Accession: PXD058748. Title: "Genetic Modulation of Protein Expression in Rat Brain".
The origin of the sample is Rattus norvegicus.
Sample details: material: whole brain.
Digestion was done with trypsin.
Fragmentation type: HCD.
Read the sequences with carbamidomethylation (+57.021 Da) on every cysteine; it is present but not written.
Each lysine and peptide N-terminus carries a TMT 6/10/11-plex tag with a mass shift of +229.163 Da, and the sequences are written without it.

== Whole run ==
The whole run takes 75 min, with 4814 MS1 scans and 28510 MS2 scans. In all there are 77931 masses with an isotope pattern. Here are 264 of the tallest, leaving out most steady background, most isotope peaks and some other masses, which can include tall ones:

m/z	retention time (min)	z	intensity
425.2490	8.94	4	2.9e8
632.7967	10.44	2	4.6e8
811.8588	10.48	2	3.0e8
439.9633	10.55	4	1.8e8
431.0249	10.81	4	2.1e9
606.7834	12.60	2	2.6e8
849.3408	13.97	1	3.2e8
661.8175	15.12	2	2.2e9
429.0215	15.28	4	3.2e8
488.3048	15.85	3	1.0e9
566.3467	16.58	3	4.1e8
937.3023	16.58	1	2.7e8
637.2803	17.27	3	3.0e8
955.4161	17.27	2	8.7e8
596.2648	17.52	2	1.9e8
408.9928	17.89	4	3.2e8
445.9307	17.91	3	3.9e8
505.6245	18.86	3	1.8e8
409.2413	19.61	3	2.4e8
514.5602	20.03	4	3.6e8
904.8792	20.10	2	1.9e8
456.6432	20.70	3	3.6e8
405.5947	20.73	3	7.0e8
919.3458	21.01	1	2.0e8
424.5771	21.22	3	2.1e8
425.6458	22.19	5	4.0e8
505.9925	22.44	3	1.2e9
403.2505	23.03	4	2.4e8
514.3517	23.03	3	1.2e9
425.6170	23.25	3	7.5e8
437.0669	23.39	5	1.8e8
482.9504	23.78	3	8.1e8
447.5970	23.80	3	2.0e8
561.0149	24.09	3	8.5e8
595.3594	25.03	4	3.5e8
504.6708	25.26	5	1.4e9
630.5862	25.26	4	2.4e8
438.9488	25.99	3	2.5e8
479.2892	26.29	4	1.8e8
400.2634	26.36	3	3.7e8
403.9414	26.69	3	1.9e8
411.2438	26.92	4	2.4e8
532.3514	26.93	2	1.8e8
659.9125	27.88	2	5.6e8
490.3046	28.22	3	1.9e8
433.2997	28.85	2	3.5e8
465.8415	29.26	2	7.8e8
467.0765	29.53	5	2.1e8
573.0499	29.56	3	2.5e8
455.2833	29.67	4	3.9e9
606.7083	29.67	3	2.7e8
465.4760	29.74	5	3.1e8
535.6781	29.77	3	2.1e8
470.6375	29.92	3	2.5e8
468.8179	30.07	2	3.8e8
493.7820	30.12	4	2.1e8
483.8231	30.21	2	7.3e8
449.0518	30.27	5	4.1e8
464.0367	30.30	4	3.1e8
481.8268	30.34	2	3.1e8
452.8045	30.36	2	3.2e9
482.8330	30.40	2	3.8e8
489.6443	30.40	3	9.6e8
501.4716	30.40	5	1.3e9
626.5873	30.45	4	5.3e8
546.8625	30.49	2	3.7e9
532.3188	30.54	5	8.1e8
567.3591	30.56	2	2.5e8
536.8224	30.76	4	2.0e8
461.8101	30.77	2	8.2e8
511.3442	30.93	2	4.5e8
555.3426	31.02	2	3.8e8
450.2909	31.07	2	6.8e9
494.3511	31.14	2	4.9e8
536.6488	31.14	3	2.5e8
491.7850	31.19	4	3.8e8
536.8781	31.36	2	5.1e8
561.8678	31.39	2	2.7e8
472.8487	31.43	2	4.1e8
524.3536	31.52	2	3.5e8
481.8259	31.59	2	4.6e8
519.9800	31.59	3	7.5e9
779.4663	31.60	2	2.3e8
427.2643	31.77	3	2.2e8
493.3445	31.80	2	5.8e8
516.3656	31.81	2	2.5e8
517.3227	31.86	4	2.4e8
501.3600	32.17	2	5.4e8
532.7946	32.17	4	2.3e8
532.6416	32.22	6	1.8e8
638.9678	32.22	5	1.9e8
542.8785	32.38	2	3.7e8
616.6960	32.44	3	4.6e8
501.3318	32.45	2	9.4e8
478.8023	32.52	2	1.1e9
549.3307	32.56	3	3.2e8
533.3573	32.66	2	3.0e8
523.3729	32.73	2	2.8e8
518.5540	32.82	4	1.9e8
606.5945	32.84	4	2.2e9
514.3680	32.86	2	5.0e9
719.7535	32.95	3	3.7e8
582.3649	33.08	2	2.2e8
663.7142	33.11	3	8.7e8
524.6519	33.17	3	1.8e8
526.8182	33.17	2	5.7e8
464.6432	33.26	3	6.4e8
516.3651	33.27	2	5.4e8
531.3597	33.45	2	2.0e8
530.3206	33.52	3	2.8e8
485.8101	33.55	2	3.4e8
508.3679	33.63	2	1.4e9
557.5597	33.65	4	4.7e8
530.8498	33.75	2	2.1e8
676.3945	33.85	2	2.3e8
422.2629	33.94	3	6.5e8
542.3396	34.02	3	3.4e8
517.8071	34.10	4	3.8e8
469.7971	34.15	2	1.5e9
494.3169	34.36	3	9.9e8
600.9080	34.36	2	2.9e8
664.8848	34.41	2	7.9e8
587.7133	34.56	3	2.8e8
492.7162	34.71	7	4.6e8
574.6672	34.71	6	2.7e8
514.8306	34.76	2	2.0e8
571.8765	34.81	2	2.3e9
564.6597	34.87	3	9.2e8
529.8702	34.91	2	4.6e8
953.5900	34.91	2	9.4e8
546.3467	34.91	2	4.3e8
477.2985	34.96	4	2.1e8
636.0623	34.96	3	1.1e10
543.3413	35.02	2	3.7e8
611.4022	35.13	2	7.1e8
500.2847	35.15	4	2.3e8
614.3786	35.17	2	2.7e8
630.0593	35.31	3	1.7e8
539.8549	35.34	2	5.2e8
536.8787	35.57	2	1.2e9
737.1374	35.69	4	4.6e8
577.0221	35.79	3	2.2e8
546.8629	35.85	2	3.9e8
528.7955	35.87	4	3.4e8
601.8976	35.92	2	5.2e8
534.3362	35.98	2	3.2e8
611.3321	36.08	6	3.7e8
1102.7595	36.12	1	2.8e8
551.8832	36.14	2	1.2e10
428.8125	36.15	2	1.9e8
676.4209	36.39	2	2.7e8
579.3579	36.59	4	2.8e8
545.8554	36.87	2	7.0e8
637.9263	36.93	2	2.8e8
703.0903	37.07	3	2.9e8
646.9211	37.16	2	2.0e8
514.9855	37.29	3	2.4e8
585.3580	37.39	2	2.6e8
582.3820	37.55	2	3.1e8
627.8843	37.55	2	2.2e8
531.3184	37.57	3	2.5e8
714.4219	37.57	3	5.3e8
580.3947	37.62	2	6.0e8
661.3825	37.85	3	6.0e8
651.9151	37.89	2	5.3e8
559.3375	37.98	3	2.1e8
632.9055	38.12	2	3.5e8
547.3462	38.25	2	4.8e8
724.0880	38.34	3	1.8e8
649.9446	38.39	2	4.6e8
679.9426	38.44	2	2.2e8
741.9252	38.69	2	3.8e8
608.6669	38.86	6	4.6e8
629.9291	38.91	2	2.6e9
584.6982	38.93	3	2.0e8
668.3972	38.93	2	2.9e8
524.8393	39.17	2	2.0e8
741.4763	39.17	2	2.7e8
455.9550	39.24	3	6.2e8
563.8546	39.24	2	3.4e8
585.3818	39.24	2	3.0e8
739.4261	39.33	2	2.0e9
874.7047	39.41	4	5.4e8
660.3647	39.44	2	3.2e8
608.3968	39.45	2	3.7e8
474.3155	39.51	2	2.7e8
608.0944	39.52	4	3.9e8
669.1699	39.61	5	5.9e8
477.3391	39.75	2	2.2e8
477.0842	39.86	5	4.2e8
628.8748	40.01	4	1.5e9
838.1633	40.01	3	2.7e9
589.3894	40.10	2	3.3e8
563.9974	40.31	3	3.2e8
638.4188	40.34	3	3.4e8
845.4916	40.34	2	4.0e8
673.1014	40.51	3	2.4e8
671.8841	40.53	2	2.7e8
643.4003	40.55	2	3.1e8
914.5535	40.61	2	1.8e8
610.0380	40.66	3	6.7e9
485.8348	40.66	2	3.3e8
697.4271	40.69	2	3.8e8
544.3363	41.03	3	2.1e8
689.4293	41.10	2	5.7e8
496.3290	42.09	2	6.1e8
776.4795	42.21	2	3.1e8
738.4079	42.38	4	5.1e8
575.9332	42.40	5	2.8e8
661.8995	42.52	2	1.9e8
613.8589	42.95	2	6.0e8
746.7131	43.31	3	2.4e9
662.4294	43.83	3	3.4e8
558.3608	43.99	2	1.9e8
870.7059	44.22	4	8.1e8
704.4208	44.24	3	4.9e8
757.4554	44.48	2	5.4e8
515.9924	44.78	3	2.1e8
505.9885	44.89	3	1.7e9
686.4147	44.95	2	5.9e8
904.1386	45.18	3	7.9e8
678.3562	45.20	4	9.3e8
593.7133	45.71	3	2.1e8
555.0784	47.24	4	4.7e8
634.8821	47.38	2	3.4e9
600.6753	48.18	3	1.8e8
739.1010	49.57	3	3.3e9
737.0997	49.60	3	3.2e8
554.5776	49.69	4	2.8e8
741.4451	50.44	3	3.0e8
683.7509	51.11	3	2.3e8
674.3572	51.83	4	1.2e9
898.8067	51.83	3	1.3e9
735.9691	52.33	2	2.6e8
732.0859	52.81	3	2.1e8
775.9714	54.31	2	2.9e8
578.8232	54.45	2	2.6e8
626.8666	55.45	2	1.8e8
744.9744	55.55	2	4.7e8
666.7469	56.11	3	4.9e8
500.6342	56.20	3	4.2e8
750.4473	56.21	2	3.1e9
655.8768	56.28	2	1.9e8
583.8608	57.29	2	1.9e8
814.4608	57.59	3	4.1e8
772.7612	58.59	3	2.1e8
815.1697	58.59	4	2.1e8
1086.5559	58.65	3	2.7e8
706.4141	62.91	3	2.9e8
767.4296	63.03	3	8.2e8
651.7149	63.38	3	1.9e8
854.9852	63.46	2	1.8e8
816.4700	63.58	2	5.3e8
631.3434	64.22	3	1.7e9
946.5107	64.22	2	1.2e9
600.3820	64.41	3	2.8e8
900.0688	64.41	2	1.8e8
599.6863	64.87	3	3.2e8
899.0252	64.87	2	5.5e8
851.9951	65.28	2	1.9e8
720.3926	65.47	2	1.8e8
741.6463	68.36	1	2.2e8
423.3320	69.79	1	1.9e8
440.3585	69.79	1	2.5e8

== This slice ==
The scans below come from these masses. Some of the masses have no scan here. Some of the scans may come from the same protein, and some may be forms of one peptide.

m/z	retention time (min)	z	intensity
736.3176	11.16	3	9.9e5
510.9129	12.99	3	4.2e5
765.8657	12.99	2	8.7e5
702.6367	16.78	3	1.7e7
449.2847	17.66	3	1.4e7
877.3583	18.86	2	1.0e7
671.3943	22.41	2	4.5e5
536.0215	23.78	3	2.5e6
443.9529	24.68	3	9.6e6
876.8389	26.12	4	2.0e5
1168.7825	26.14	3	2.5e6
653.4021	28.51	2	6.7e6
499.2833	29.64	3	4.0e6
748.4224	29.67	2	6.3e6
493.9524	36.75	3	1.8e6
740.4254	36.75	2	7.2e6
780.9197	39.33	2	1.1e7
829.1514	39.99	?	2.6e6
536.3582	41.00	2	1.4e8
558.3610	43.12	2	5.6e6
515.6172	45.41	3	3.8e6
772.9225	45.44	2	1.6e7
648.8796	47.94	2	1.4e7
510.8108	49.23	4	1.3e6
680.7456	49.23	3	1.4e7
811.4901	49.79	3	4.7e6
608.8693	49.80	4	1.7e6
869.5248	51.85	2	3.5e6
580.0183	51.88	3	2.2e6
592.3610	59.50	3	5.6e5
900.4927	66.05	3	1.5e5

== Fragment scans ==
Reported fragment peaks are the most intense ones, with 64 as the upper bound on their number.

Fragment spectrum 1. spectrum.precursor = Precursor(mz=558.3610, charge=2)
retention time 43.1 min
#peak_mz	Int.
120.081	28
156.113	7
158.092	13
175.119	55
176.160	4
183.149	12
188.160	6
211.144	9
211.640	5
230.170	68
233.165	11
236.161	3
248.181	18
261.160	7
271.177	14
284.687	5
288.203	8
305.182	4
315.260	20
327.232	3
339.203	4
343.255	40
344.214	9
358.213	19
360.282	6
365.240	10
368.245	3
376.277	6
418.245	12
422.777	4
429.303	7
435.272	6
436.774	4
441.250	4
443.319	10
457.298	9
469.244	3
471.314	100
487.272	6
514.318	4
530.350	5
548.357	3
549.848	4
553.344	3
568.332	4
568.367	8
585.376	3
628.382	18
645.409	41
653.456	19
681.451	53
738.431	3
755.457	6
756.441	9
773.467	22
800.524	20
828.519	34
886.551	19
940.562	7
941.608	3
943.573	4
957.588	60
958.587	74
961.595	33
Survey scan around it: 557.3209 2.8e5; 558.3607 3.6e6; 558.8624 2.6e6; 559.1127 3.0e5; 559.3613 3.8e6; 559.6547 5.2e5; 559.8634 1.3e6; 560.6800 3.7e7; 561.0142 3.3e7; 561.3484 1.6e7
Ranking:
1. LQPLFLR (0.99)
Protein: Transmembrane protein 121B (Tmem121b, M0R697)
Fragment annotation:
  120.081 F immonium
  158.092 y1-17
  175.119 y1
  183.149 internal-PL-28
  211.144 internal-PL
  230.170 intact tag
  233.165 internal-LF-28
  261.160 internal-LF
  271.177 y2-17
  288.203 y2
  315.260 a1
  339.203 internal-QPL
  343.255 b1
  358.213 internal-PLF
  418.245 y3-17
  435.272 y3
  443.319 a2
  471.314 b2
  548.357 y4
  549.848 p-17^2
  568.367 b3
  628.382 y5-17
  645.409 y5
  653.456 a4
  681.451 b4
  756.441 y6-17
  773.467 y6
  800.524 a5
  828.519 b5
  941.608 b6

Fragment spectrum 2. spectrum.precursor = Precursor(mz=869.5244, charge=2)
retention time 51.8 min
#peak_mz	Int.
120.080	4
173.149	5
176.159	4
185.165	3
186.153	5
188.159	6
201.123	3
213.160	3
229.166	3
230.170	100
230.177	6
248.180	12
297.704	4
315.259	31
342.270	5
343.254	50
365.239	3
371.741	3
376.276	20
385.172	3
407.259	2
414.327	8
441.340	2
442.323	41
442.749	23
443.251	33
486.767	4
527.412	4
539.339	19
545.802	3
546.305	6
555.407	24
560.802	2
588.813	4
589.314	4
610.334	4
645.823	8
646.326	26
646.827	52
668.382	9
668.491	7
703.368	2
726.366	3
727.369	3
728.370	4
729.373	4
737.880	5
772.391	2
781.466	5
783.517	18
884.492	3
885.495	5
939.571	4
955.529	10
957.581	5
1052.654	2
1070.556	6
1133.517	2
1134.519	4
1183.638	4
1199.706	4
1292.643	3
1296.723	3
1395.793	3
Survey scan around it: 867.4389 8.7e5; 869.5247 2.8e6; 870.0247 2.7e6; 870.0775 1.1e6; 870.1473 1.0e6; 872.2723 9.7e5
Ranking:
1. IVLLDSSLEYK (0.99)
Protein: T-complex protein 1 subunit gamma (Cct3, Q6P502)
Fragment annotation:
  185.165 internal-VL-28
  201.123 internal-SL
  213.160 internal-VL
  230.170 intact tag
  315.259 a1
  343.254 b1
  376.276 y1
  414.327 a2
  442.323 b2
  527.412 a3
  539.339 y2
  555.407 b3
  668.382 y3
  668.491 b4
  781.466 y4
  783.517 b5
  939.571 b7-18
  955.529 y6
  957.581 b7
  1052.654 b8-18
  1070.556 y7
  1183.638 y8
  1199.706 b9
  1296.723 y9
  1395.793 y10

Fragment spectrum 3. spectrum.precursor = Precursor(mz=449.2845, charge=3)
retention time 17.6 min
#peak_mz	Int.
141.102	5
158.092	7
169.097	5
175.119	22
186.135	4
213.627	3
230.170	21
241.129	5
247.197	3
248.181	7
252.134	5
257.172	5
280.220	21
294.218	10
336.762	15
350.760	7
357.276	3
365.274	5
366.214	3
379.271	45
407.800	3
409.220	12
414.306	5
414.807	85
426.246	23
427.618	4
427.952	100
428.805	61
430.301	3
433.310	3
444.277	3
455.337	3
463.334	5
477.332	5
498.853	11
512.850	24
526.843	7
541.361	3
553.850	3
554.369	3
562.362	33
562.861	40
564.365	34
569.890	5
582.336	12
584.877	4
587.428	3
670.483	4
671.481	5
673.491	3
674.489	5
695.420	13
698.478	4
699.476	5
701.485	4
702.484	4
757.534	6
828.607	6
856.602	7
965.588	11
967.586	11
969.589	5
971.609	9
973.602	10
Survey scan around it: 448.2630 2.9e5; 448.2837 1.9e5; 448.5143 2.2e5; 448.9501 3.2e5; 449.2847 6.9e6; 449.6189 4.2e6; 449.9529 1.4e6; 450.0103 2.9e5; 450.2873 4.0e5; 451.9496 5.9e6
Ranking:
1. KLGVPAM(+15.99)R (0.99)
Protein: Microtubule-associated protein (Map4, A0A8I5ZRQ1)
Fragment annotation:
  158.092 y1-17
  175.119 y1
  230.170 intact tag
  294.218 b1^2
  350.760 b2^2
  379.271 b3^2
  426.246 y4-64
  427.952 p-64^3
  428.805 b4^2
  477.332 b5^2
  512.850 b6^2
  582.336 y6-64
  587.428 b1
  695.420 y7-64
  757.534 b3
  828.607 a4
  856.602 b4

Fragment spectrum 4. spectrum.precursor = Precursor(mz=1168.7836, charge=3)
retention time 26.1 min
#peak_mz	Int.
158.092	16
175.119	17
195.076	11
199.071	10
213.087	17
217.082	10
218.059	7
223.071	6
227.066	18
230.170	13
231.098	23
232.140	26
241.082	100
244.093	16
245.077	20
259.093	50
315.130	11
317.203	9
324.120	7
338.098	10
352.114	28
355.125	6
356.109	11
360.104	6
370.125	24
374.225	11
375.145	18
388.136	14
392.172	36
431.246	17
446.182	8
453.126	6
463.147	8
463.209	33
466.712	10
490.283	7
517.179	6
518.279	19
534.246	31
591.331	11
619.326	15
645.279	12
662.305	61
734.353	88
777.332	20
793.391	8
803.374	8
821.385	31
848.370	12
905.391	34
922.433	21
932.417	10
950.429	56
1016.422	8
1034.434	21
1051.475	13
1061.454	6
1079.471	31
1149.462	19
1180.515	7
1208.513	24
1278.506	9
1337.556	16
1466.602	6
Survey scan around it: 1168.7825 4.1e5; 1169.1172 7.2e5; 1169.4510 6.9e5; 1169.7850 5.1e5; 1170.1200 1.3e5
Ranking:
1. SGGSTDSEEEEEEEEEEDEDEGADQAACGR (0.99)
Protein: Protein phosphatase 6, regulatory subunit 1 (Ppp6r1, A0ABK0LTU6)
Fragment annotation:
  158.092 y1-17
  175.119 y1
  199.071 internal-TD-18
  217.082 internal-TD
  218.059 internal-CG
  227.066 internal-ED-18
  230.170 intact tag
  231.098 internal-EE-28
  232.140 y2
  241.082 internal-EE-18
  244.093 internal-DQ
  245.077 internal-ED
  259.093 internal-EE
  315.130 internal-ADQ
  317.203 b1
  360.104 internal-DED
  370.125 internal-EEE-18
  374.225 b2
  375.145 y3-17
  388.136 internal-EEE
  392.172 y3
  431.246 b3
  446.182 y4-17
  463.209 y4
  490.283 a4
  517.179 internal-EEEE
  518.279 b4
  534.246 y5
  591.331 a5
  619.326 b5
  645.279 y6-17
  662.305 y6
  734.353 b6
  777.332 y7
  793.391 a7
  803.374 b7-18
  821.385 b7
  848.370 y8
  905.391 y9
  922.433 a8
  932.417 b8-18
  950.429 b8
  1016.422 y10-18
  1034.434 y10
  1051.475 a9
  1061.454 b9-18
  1079.471 b9
  1149.462 y11
  1180.515 a10
  1208.513 b10
  1278.506 y12
  1337.556 b11
  1466.602 b12

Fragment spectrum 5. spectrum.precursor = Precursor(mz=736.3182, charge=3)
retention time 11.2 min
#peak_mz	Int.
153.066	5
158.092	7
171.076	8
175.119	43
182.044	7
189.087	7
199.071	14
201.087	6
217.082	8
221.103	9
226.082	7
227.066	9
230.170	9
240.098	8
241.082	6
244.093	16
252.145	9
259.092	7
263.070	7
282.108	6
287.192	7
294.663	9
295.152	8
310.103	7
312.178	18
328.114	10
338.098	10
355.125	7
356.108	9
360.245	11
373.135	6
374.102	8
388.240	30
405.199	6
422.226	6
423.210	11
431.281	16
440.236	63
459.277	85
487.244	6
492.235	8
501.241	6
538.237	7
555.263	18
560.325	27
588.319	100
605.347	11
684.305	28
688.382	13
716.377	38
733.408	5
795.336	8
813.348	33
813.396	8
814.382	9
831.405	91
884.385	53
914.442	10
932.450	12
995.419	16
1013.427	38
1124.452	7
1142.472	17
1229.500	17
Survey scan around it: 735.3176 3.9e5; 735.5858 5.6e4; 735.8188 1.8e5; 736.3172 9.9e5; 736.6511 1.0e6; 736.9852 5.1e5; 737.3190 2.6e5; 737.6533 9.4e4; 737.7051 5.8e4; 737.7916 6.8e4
Ranking:
1. GTAEQDM(+15.99)SEEAEEDQHR (0.99)
Protein: Erythrocyte membrane protein band 4.1-like 2 (Epb41l2, A0A0G2K162)
Fragment annotation:
  158.092 y1-17
  175.119 y1
  189.087 internal-SE-28
  199.071 internal-SE-18
  201.087 internal-AE
  217.082 internal-SE
  230.170 intact tag
  241.082 internal-EE-18
  244.093 internal-QD
  259.092 internal-EE
  263.070 internal-DM(+15.99)
  287.192 b1
  295.152 y2-17
  312.178 y2
  355.125 internal-EQD-18
  360.245 a2
  373.135 internal-EQD
  388.240 b2
  422.226 y3-18
  423.210 y3-17
  431.281 a3
  440.236 y3
  459.277 b3
  538.237 y4-17
  555.263 y4
  560.325 a4
  588.319 b4
  684.305 y5
  688.382 a5
  716.377 b5
  795.336 y6-18
  813.348 y6
  813.396 b6-18
  814.382 b6-17
  831.405 b6
  884.385 y7
  914.442 b7-64
  995.419 y8-18
  1013.427 y8
  1124.452 y9-18
  1142.472 y9
  1229.500 y10

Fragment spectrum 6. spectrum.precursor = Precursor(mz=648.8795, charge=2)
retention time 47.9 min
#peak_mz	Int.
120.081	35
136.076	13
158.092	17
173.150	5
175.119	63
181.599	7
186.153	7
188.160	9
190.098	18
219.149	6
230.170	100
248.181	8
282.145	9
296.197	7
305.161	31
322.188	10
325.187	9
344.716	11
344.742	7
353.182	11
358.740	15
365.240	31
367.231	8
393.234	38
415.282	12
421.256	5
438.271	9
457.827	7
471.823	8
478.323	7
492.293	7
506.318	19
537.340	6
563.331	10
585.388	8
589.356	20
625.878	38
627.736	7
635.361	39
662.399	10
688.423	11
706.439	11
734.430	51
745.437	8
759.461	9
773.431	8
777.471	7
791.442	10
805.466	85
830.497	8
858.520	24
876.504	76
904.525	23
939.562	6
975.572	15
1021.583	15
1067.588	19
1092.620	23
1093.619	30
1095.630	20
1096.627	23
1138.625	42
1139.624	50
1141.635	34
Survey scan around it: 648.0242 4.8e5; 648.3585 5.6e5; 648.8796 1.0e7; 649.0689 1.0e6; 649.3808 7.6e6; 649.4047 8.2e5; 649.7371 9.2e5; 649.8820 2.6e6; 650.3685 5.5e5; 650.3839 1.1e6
Ranking:
1. YIGVSYPLR (0.80)
2. none of these (0.20)
Protein: Alpha-1A adrenergic receptor (Adra1a, P43140), if the peptide is right
Fragment annotation:
  136.076 Y immonium
  158.092 y1-17
  175.119 y1
  230.170 intact tag
  365.240 a1
  393.234 b1
  478.323 a2
  506.318 b2
  773.431 y7-18
  791.442 y7
  904.525 y8

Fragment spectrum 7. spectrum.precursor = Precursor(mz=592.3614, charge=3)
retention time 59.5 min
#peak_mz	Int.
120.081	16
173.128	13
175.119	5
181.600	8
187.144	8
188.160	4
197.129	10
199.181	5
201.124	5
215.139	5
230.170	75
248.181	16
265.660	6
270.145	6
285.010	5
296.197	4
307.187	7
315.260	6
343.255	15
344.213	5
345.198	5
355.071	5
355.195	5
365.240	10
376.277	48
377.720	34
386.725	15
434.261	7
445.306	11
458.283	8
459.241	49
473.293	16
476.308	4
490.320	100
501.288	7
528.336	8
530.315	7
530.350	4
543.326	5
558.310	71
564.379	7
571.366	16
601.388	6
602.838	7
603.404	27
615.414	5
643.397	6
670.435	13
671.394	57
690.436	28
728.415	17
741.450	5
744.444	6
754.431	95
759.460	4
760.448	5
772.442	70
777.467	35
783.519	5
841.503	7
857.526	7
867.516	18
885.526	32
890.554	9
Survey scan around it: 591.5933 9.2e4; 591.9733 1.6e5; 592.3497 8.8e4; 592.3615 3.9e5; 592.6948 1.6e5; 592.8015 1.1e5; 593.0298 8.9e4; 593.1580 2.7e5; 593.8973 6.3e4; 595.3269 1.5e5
Ranking:
1. NDVLTLLSSINK (0.99)
Protein: Spectrin alpha chain, erythrocytic 1 (Spta1, D4A678)
Fragment annotation:
  173.128 internal-LS-28
  187.144 internal-LT-28
  197.129 internal-LT-18
  201.124 internal-LS
  215.139 internal-LT
  230.170 intact tag
  344.213 b1
  376.277 y1
  459.241 b2
  473.293 y2-17
  490.320 y2
  530.315 a3
  558.310 b3
  603.404 y3
  643.397 a4
  671.394 b4
  690.436 y4
  744.444 a5
  754.431 b5-18
  759.460 y5-18
  760.448 y5-17
  772.442 b5
  777.467 y5
  857.526 a6
  867.516 b6-18
  885.526 b6
  890.554 y6

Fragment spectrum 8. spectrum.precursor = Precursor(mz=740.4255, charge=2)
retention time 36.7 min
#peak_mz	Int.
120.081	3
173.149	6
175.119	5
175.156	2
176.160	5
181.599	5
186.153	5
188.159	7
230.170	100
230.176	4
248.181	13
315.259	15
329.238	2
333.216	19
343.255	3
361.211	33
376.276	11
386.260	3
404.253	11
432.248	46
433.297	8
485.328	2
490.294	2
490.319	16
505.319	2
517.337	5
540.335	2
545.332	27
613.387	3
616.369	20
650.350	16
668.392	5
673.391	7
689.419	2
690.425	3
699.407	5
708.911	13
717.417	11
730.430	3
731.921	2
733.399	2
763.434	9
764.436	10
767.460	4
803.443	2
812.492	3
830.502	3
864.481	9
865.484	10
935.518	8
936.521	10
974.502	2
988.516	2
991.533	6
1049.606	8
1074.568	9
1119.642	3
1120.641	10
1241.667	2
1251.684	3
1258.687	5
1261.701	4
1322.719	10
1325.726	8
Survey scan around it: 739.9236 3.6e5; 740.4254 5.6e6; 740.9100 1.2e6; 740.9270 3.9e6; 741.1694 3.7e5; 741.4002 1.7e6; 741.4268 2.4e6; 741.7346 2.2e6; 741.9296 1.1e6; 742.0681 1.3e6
Ranking:
1. MALATLCGGK (0.99)
Protein: Dystrobrevin, alpha (Dtna, A0A8I6AQU5)
Fragment annotation:
  230.170 intact tag
  333.216 a1
  361.211 b1
  376.276 y1
  404.253 a2
  432.248 b2
  433.297 y2
  490.319 y3
  517.337 a3
  545.332 b3
  616.369 b4
  650.350 y4
  689.419 a5
  699.407 b5-18
  717.417 b5
  763.434 y5
  812.492 b6-18
  830.502 b6
  864.481 y6
  935.518 y7
  1119.642 y9

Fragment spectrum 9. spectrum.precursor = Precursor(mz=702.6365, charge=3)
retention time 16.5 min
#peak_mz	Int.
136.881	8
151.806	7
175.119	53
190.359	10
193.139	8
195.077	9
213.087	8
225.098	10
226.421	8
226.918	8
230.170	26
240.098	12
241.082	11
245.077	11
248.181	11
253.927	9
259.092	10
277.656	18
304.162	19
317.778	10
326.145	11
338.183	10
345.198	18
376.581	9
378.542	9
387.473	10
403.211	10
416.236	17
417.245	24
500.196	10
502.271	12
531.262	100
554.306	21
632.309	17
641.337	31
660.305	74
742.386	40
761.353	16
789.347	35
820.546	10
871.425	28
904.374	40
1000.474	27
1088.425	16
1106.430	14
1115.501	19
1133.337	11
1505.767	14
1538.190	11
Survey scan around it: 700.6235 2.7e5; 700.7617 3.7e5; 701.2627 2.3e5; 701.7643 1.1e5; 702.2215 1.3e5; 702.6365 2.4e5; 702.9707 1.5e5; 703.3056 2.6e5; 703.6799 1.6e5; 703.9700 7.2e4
Ranking:
1. DADEEDSDEETSHLER (0.99)
Protein: Mitochondrial transcription rescue factor 1 (Mtres1, A0A8I6A8Y4)
Fragment annotation:
  175.119 y1
  225.098 internal-SH
  230.170 intact tag
  241.082 internal-EE-18
  245.077 internal-DE
  259.092 internal-EE
  277.656 y4^2
  304.162 y2
  326.145 internal-TSH
  338.183 internal-SHL
  345.198 b1
  416.236 b2
  417.245 y3
  531.262 b3
  554.306 y4
  632.309 a4
  641.337 y5
  660.305 b4
  742.386 y6
  761.353 a5
  789.347 b5
  871.425 y7
  904.374 b6
  1000.474 y8
  1088.425 b8-18
  1106.430 b8
  1115.501 y9

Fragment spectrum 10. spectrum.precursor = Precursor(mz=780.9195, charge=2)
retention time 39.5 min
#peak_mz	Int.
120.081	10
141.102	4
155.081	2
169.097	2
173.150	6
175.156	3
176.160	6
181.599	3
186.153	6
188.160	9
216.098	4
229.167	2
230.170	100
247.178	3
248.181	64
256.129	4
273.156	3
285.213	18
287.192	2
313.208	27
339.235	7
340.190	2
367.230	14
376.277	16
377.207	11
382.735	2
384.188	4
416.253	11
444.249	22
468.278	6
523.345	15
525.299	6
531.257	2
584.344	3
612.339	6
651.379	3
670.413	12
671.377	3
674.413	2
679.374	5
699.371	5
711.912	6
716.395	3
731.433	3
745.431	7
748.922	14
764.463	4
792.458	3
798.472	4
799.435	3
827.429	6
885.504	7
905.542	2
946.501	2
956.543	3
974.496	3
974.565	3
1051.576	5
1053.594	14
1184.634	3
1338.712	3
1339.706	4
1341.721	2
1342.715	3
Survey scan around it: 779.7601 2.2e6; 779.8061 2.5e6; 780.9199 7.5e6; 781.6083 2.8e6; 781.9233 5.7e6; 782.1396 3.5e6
Ranking:
1. M(+15.99)MPASQFFK (0.99)
Protein: Cytosolic 10-formyltetrahydrofolate dehydrogenase (Aldh1l1, P28037)
Fragment annotation:
  120.081 F immonium
  230.170 intact tag
  376.277 y1
  377.207 b1
  444.249 b2-64
  523.345 y2
  612.339 b4-64
  670.413 y3
  699.371 b5-64
  748.922 p-64^2
  798.472 y4
  827.429 b6-64
  885.504 y5
  956.543 y6
  974.496 b7-64
  1053.594 y7
  1184.634 y8

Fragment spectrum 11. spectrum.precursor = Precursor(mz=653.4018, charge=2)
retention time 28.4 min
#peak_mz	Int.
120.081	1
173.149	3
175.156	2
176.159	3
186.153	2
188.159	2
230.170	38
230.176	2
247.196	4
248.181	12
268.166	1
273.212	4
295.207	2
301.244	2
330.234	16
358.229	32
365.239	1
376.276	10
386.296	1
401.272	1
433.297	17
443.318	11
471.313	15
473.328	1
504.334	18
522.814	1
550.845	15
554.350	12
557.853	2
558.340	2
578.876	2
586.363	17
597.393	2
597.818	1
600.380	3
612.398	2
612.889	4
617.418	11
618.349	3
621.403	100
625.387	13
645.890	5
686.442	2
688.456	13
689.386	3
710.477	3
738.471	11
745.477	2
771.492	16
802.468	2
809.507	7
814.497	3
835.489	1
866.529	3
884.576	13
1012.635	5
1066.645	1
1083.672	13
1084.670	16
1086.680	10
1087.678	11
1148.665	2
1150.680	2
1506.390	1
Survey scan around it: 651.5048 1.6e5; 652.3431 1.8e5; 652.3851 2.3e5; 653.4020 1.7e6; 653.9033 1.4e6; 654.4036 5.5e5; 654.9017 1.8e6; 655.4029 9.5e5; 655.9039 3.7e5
Ranking:
1. QLM(+15.99)ALAGK (0.99)
Protein: Microtubule-associated protein (Map4, A0A8I5ZRQ1)
Fragment annotation:
  230.170 intact tag
  330.234 a1
  358.229 b1
  376.276 y1
  433.297 y2
  443.318 a2
  471.313 b2
  504.334 y3
  554.350 b3-64
  617.418 y4
  618.349 b3
  621.403 p-64^2
  625.387 b4-64
  688.456 y5
  689.386 b4
  738.471 b5-64
  771.492 y6-64
  802.468 b5
  809.507 b6-64
  835.489 y6
  866.529 b7-64
  884.576 y7-64

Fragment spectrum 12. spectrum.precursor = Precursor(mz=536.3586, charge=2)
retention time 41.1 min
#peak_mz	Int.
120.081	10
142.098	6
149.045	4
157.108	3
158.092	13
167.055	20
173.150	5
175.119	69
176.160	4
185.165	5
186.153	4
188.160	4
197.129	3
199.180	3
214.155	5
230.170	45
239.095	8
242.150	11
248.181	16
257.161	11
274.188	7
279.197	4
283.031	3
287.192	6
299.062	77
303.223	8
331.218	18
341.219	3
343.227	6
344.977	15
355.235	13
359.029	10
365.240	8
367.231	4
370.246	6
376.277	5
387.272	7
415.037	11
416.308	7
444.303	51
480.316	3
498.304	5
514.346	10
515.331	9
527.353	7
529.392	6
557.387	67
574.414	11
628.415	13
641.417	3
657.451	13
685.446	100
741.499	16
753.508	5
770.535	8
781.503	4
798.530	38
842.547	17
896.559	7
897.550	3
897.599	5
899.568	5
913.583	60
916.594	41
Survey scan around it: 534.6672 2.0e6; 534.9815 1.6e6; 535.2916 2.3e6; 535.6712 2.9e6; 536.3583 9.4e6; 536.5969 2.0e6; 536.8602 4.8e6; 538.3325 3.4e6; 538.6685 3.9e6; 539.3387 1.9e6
Ranking:
1. TLLQLVR (0.99)
Protein: NADH dehydrogenase [ubiquinone] 1 beta subcomplex subunit 1 (Ndufb1, P0DN35)
Fragment annotation:
  157.108 y1-18
  158.092 y1-17
  175.119 y1
  214.155 internal-LQ-28
  230.170 intact tag
  242.150 internal-LQ
  257.161 y2-17
  274.188 y2
  303.223 a1
  331.218 b1
  341.219 internal-QLV
  355.235 internal-LLQ
  370.246 y3-17
  387.272 y3
  416.308 a2
  444.303 b2
  498.304 y4-17
  515.331 y4
  527.353 p-18^2
  529.392 a3
  557.387 b3
  628.415 y5
  657.451 a4
  685.446 b4
  741.499 y6
  770.535 a5
  781.503 b5-17
  798.530 b5
  897.599 b6

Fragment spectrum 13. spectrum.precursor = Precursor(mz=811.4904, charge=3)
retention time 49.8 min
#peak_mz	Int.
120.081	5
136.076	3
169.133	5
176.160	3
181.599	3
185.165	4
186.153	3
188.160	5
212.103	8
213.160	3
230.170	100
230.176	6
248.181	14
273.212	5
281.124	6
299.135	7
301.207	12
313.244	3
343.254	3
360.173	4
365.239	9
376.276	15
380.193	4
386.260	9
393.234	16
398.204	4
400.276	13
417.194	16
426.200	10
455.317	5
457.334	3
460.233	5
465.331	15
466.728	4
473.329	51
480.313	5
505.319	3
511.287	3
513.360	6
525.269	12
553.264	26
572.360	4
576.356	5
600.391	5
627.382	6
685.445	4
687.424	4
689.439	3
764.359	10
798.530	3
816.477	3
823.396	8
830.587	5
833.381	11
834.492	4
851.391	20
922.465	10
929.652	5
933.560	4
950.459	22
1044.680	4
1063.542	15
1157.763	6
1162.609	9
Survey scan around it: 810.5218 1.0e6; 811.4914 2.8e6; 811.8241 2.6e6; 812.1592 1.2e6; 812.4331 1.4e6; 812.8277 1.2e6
Ranking:
1. YCPNSVLVIIDVKPK (0.99)
Protein: Proteasome 26S subunit, non-ATPase 7 (Psmd7, D4AEH3)
Fragment annotation:
  136.076 Y immonium
  185.165 internal-VL-28
  212.103 internal-PN
  213.160 internal-VL
  230.170 intact tag
  281.124 internal-PNS-18
  299.135 internal-PNS
  365.239 a1
  376.276 y1
  393.234 b1
  398.204 internal-PNSV
  455.317 y2-18
  457.334 internal-VK
  465.331 y4^2
  473.329 y2
  511.287 internal-PNSVL
  525.269 a2
  553.264 b2
  572.360 internal-DVK
  685.445 internal-IDVK
  764.359 b4
  823.396 a5
  830.587 y3
  833.381 b5-18
  851.391 b5
  922.465 a6
  929.652 y4
  950.459 b6
  1044.680 y5
  1063.542 b7
  1157.763 y6
  1162.609 b8

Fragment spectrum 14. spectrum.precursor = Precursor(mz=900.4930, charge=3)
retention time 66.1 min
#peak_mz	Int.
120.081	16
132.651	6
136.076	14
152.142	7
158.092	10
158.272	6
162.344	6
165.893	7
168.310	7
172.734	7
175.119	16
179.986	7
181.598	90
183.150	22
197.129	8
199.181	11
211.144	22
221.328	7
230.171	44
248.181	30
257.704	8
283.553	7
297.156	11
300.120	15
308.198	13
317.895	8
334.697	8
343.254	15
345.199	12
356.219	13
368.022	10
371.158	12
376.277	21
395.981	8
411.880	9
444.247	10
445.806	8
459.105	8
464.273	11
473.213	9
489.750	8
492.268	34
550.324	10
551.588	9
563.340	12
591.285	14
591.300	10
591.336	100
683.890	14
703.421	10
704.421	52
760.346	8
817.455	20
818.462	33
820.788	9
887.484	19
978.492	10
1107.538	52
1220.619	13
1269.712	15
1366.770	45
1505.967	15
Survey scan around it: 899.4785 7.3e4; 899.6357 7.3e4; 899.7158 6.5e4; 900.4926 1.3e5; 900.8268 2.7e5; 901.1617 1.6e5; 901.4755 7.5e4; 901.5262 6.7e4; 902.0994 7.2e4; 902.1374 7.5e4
Ranking:
1. DFVLNCEILPPLLELLTNSNR (0.99)
Protein: Importin subunit alpha-6 (Kpna5, Q56R16)
Fragment annotation:
  120.081 F immonium
  158.092 y1-17
  175.119 y1
  183.150 internal-LP-28
  211.144 internal-LP
  230.171 intact tag
  308.198 internal-LPP
  345.199 b1
  356.219 internal-EIL
  464.273 a2
  473.213 y4-17
  492.268 b2
  550.324 internal-PPLLE
  563.340 a3
  591.285 y5
  591.336 b3
  683.890 y12^2
  704.421 b4
  817.455 y7
  818.462 b5
  978.492 b6
  1107.538 b7
  1220.619 b8
  1269.712 y11
  1366.770 y12

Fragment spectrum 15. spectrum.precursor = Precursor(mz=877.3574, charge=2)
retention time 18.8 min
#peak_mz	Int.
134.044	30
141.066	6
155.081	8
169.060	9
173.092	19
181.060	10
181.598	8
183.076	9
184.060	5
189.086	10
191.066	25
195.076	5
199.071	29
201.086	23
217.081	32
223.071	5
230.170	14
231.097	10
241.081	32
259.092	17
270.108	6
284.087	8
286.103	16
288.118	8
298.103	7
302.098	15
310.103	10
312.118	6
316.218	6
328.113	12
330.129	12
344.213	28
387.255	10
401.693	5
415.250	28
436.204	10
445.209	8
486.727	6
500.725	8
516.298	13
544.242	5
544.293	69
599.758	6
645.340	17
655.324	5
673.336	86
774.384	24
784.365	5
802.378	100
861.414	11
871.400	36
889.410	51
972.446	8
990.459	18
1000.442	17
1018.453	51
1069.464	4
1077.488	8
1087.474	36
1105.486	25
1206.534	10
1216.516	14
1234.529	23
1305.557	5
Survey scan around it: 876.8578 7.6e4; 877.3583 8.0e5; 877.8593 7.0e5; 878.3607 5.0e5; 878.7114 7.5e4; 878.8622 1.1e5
Ranking:
1. NAEEESESEAEEGD (0.99)
Protein: eIF5-mimic protein 2 (Bzw1, Q6P7P5)
Fragment annotation:
  134.044 y1
  173.092 internal-AE-28
  183.076 internal-AE-18
  189.086 internal-ES-28
  191.066 y2
  199.071 internal-ES-18
  201.086 internal-AE
  217.081 internal-ES
  230.170 intact tag
  231.097 internal-EE-28
  241.081 internal-EE-18
  259.092 internal-EE
  270.108 internal-SEA-18
  288.118 internal-SEA
  302.098 y3-18
  312.118 internal-AEE-18
  316.218 a1
  330.129 internal-AEE
  344.213 b1
  387.255 a2
  415.250 b2
  516.298 a3
  544.293 b3
  645.340 a4
  655.324 b4-18
  673.336 b4
  774.384 a5
  784.365 b5-18
  802.378 b5
  861.414 a6
  871.400 b6-18
  889.410 b6
  990.459 a7
  1000.442 b7-18
  1018.453 b7
  1077.488 a8
  1087.474 b8-18
  1105.486 b8
  1206.534 a9
  1216.516 b9-18
  1234.529 b9
  1305.557 b10

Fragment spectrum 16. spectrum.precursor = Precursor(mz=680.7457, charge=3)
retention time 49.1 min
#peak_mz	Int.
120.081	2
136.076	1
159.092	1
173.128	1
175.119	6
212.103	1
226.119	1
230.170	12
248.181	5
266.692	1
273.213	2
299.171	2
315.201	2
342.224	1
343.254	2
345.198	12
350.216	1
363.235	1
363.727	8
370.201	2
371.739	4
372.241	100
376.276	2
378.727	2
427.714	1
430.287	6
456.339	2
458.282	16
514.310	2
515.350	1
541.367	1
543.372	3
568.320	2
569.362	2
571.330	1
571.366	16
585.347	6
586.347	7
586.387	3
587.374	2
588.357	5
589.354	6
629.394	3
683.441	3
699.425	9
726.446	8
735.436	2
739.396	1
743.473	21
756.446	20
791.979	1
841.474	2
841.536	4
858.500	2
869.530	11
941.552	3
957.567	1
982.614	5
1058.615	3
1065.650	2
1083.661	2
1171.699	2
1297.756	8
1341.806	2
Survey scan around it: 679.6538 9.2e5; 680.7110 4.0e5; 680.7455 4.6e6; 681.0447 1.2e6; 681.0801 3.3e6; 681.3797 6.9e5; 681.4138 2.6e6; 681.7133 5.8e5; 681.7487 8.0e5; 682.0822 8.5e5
Ranking:
1. DLIQGLLTVDPNKR (0.99)
Protein: Ribosomal protein S6 kinase (Rps6ka5, D3ZY17)
Fragment annotation:
  175.119 y1
  212.103 internal-PN
  230.170 intact tag
  266.692 y2^2
  299.171 internal-IQG
  315.201 y3-17^2
  345.198 b1
  363.727 y4-17^2
  372.241 y4^2
  430.287 a2
  458.282 b2
  515.350 y2-17
  543.372 a3
  569.362 internal-PNK
  571.366 b3
  629.394 y3-17
  699.425 b4
  726.446 y4-17
  735.436 y11^2
  743.473 y4
  756.446 b5
  791.979 y12^2
  841.474 y5-17
  841.536 a6
  858.500 y5
  869.530 b6
  957.567 y6
  982.614 b7
  1058.615 y7
  1065.650 b8-18
  1083.661 b8
  1171.699 y8
  1297.756 b10
  1341.806 y10

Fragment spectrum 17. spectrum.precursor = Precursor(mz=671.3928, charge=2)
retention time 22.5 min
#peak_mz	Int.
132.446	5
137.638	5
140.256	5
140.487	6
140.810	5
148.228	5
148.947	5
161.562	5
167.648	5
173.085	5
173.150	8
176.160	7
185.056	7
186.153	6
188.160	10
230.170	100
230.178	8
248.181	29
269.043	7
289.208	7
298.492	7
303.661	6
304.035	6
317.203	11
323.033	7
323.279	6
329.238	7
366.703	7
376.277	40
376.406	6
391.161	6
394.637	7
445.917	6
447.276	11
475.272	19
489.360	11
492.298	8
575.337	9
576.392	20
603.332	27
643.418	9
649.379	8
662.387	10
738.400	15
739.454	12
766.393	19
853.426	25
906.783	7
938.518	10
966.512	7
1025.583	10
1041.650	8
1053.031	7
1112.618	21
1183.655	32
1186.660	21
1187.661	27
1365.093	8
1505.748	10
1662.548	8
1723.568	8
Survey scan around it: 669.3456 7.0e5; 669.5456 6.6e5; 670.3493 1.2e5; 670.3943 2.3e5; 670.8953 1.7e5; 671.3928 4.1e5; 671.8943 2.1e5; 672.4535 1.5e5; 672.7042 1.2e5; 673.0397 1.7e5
Ranking:
1. SGTQYSLK (0.99)
Protein: LOC500183 protein (LOC500183, Q4KM66)
Fragment annotation:
  230.170 intact tag
  289.208 a1
  317.203 b1
  376.277 y1
  447.276 a3
  475.272 b3
  489.360 y2
  575.337 a4
  576.392 y3
  603.332 b4
  662.387 p-18^2
  738.400 a5
  739.454 y4
  766.393 b5
  853.426 b6
  938.518 a7
  966.512 b7
  1025.583 y7

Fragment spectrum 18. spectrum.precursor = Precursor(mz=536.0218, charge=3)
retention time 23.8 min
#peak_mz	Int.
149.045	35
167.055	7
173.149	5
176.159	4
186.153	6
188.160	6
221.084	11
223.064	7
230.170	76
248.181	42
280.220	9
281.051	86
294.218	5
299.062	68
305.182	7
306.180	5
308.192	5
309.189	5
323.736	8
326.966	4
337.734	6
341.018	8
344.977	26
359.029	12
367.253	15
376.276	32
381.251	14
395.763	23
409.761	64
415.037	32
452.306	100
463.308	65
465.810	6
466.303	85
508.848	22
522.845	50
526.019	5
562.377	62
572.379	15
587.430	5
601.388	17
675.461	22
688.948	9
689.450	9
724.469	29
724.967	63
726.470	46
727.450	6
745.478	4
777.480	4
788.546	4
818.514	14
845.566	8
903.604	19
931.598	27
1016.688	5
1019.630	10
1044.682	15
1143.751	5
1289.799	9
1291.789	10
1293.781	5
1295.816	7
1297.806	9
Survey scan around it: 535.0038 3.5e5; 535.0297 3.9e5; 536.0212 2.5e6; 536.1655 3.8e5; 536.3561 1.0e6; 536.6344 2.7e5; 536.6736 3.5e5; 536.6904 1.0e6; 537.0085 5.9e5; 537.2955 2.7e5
Ranking:
1. KSSGLIVSK (0.99)
Protein: dipeptidyl-peptidase IV (Dpp9, A0A8I6GBE0)
Fragment annotation:
  230.170 intact tag
  294.218 b1^2
  337.734 b2^2
  376.276 y1
  381.251 b3^2
  409.761 b4^2
  463.308 y2
  466.303 b5^2
  522.845 b6^2
  562.377 y3
  572.379 b7^2
  587.430 b1
  675.461 y4
  788.546 y5
  818.514 b4
  845.566 y6
  903.604 a5
  931.598 b5
  1016.688 a6
  1019.630 y8
  1044.682 b6
  1143.751 b7

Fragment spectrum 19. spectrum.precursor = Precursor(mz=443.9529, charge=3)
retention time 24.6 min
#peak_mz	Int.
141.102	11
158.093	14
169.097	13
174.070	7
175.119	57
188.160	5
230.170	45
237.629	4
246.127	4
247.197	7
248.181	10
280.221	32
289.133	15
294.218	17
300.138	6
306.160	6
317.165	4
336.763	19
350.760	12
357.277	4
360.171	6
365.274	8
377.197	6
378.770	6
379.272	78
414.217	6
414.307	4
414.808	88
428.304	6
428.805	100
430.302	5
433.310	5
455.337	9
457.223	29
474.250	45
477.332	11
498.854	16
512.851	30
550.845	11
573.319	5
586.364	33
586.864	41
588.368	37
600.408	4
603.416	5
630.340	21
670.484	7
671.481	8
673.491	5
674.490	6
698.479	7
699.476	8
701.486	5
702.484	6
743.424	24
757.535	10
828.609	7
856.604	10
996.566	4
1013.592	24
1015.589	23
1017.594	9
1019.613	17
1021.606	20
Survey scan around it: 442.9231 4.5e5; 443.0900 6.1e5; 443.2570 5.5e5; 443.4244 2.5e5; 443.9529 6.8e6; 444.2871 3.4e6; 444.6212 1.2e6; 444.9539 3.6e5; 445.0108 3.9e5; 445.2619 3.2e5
Against scan 3, the neutral mass is about 15.99 Da lighter. Recurring here: scan 3's b2^2, b3, b3^2, b4, b4^2, b5^2, b6^2 and y1.
Ranking:
1. KLGVPAMR (0.99)
Protein: Microtubule-associated protein (Map4, A0A8I5ZRQ1)
Fragment annotation:
  141.102 internal-PA-28
  158.093 y1-17
  169.097 internal-PA
  175.119 y1
  230.170 intact tag
  237.629 y4^2
  289.133 y2-17
  294.218 b1^2
  300.138 internal-PAM
  306.160 y2
  350.760 b2^2
  360.171 y3-17
  377.197 y3
  379.272 b3^2
  428.805 b4^2
  457.223 y4-17
  474.250 y4
  477.332 b5^2
  512.851 b6^2
  573.319 y5
  630.340 y6
  743.424 y7
  757.535 b3
  828.609 a4
  856.604 b4

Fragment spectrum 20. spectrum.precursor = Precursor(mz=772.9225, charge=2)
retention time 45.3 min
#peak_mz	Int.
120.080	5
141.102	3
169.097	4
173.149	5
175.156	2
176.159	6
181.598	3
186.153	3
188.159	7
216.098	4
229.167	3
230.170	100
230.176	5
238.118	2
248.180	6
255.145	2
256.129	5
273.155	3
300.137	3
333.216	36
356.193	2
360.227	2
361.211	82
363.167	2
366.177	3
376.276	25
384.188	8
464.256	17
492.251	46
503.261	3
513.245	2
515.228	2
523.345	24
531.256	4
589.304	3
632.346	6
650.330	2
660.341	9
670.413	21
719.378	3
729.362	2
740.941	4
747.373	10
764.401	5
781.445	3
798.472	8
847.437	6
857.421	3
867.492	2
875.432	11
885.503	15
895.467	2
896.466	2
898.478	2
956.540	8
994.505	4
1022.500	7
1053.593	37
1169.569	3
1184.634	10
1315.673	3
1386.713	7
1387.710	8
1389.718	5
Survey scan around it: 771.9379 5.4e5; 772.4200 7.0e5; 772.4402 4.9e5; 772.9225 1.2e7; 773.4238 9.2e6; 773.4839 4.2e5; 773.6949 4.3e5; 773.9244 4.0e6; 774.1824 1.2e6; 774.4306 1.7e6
Relative to scan 10, this peptide measures about 15.99 Da lighter. The peaks in common include that scan's y1, y2, y3, y4, y5, y6, y7 and y8. Shifted by that mass: scan 10's b1 to 361.211.
Ranking:
1. MMPASQFFK (0.99)
Protein: Cytosolic 10-formyltetrahydrofolate dehydrogenase (Aldh1l1, P28037)
Fragment annotation:
  120.080 F immonium
  141.102 internal-PA-28
  169.097 internal-PA
  216.098 internal-SQ
  230.170 intact tag
  238.118 internal-PAS-18
  256.129 internal-PAS
  300.137 internal-MPA
  333.216 a1
  361.211 b1
  363.167 internal-SQF
  376.276 y1
  384.188 internal-PASQ
  464.256 a2
  492.251 b2
  523.345 y2
  531.256 internal-PASQF
  589.304 b3
  632.346 a4
  660.341 b4
  670.413 y3
  719.378 a5
  729.362 b5-18
  747.373 b5
  781.445 y4-17
  798.472 y4
  847.437 a6
  857.421 b6-18
  867.492 y5-18
  875.432 b6
  885.503 y5
  956.540 y6
  994.505 a7
  1022.500 b7
  1053.593 y7
  1169.569 b8
  1184.634 y8

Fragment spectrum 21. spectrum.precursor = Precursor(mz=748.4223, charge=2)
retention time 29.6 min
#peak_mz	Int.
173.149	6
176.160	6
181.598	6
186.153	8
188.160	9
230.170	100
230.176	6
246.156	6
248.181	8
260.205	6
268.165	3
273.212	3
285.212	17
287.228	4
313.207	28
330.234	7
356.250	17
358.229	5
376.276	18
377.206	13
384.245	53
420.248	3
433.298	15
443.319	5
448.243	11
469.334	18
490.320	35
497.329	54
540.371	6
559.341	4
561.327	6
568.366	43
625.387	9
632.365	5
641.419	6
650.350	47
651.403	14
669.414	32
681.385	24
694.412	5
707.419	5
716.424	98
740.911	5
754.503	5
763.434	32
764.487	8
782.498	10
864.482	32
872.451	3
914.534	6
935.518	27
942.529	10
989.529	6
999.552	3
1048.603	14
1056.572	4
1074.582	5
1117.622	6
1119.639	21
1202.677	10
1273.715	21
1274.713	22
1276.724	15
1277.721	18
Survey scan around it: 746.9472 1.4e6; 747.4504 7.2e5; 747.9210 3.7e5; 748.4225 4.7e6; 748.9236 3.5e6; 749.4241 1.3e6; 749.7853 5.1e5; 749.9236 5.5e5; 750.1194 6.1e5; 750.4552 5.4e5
Relative to scan 8, the neutral mass is about 15.99 Da heavier. The peaks in common include that scan's y1, y2, y3, y4, y5, y6, y7 and y9. Moved by the same mass: that scan's b1 to 377.206, b2 to 448.243, b3 to 561.327, b4 to 632.365.
Ranking:
1. M(+15.99)ALATLCGGK (0.99)
Protein: Dystrobrevin, alpha (Dtna, A0A8I6AQU5)
Fragment annotation:
  230.170 intact tag
  376.276 y1
  377.206 b1
  384.245 b2-64
  420.248 a2
  433.298 y2
  448.243 b2
  490.320 y3
  497.329 b3-64
  561.327 b3
  568.366 b4-64
  632.365 b4
  650.350 y4
  669.414 b5-64
  716.424 p-64^2
  763.434 y5
  782.498 b6-64
  864.482 y6
  935.518 y7
  942.529 b7-64
  999.552 b8-64
  1048.603 y8
  1056.572 b9-64
  1119.639 y9

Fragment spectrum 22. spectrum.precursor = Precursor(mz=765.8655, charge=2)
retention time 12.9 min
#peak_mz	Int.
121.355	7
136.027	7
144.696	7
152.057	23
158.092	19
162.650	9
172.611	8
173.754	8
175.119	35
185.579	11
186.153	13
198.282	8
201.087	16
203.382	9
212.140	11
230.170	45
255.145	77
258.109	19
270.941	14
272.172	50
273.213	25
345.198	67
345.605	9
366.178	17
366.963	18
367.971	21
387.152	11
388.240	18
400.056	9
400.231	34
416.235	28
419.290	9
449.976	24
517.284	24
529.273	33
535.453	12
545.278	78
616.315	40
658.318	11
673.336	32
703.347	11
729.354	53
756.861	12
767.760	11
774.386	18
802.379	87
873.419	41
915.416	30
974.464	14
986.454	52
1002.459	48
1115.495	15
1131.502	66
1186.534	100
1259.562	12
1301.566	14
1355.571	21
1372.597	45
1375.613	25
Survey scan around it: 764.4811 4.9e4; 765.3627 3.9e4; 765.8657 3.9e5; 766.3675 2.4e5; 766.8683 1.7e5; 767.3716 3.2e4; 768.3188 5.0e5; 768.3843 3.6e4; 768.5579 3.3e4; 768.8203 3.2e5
Ranking:
1. DAEAGEAEEQPR (0.99)
Protein: Nuclear factor NF-kappa-B p100 subunit (Nfkb2, A0A8I6G6F3)
Fragment annotation:
  158.092 y1-17
  175.119 y1
  201.087 internal-AE
  230.170 intact tag
  255.145 y2-17
  258.109 internal-EQ
  272.172 y2
  345.198 b1
  387.152 internal-EEQ
  388.240 a2
  400.231 y3
  416.235 b2
  517.284 a3
  529.273 y4
  545.278 b3
  616.315 b4
  658.318 y5
  673.336 b5
  729.354 y6
  756.861 p-18^2
  774.386 a6
  802.379 b6
  873.419 b7
  915.416 y8
  974.464 a8
  986.454 y9
  1002.459 b8
  1115.495 y10
  1131.502 b9
  1186.534 y11
  1259.562 b10

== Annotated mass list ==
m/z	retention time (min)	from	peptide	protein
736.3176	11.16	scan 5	GTAEQDM(+15.99)SEEAEEDQHR	Epb41l2
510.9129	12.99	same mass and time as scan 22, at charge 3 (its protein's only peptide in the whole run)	DAEAGEAEEQPR	Nfkb2 (rests on one peptide)
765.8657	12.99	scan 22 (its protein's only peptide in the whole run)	DAEAGEAEEQPR	Nfkb2 (rests on one peptide)
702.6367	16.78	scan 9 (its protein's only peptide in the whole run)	DADEEDSDEETSHLER	Mtres1 (rests on one peptide)
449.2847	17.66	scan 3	KLGVPAM(+15.99)R	Map4
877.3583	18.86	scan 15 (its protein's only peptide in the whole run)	NAEEESESEAEEGD	Bzw1 (rests on one peptide)
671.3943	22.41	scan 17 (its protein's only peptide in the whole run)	SGTQYSLK	LOC500183 protein (Q4KM66) (rests on one peptide)
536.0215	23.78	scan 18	KSSGLIVSK	Dpp9
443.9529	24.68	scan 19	KLGVPAMR	Map4
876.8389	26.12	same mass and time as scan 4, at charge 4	SGGSTDSEEEEEEEEEEDEDEGADQAACGR	Ppp6r1
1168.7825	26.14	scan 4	SGGSTDSEEEEEEEEEEDEDEGADQAACGR	Ppp6r1
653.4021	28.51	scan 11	QLM(+15.99)ALAGK	Map4
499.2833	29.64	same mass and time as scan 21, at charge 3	M(+15.99)ALATLCGGK	Dtna
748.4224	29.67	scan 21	M(+15.99)ALATLCGGK	Dtna
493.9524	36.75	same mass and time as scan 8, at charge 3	MALATLCGGK	Dtna
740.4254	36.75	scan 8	MALATLCGGK	Dtna
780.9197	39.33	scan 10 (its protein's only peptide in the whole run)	M(+15.99)MPASQFFK	Aldh1l1 (rests on one peptide)
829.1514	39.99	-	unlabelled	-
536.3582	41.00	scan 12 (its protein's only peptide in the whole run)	TLLQLVR	Ndufb1 (rests on one peptide)
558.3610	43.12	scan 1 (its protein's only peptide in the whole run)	LQPLFLR	Tmem121b (rests on one peptide)
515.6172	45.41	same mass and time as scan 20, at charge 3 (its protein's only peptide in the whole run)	MMPASQFFK	Aldh1l1 (rests on one peptide)
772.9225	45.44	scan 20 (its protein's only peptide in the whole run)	MMPASQFFK	Aldh1l1 (rests on one peptide)
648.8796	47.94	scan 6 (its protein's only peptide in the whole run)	YIGVSYPLR (uncertain)	Adra1a, if the peptide is right (rests on one peptide)
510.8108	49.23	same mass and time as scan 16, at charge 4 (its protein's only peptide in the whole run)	DLIQGLLTVDPNKR	Rps6ka5 (rests on one peptide)
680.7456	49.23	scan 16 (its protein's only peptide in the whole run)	DLIQGLLTVDPNKR	Rps6ka5 (rests on one peptide)
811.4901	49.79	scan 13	YCPNSVLVIIDVKPK	Psmd7
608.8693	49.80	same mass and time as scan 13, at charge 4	YCPNSVLVIIDVKPK	Psmd7
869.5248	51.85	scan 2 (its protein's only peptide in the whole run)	IVLLDSSLEYK	Cct3 (rests on one peptide)
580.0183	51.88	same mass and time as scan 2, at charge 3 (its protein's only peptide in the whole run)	IVLLDSSLEYK	Cct3 (rests on one peptide)
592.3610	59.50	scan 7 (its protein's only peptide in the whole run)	NDVLTLLSSINK	Spta1 (rests on one peptide)
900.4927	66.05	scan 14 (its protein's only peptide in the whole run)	DFVLNCEILPPLLELLTNSNR	Kpna5 (rests on one peptide)

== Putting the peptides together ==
- Scans 3, 11 and 19: 2 peptides of Microtubule-associated protein (Map4, A0A8I5ZRQ1). These scans cover residues 349-356 and 461-468 of its 904 residues.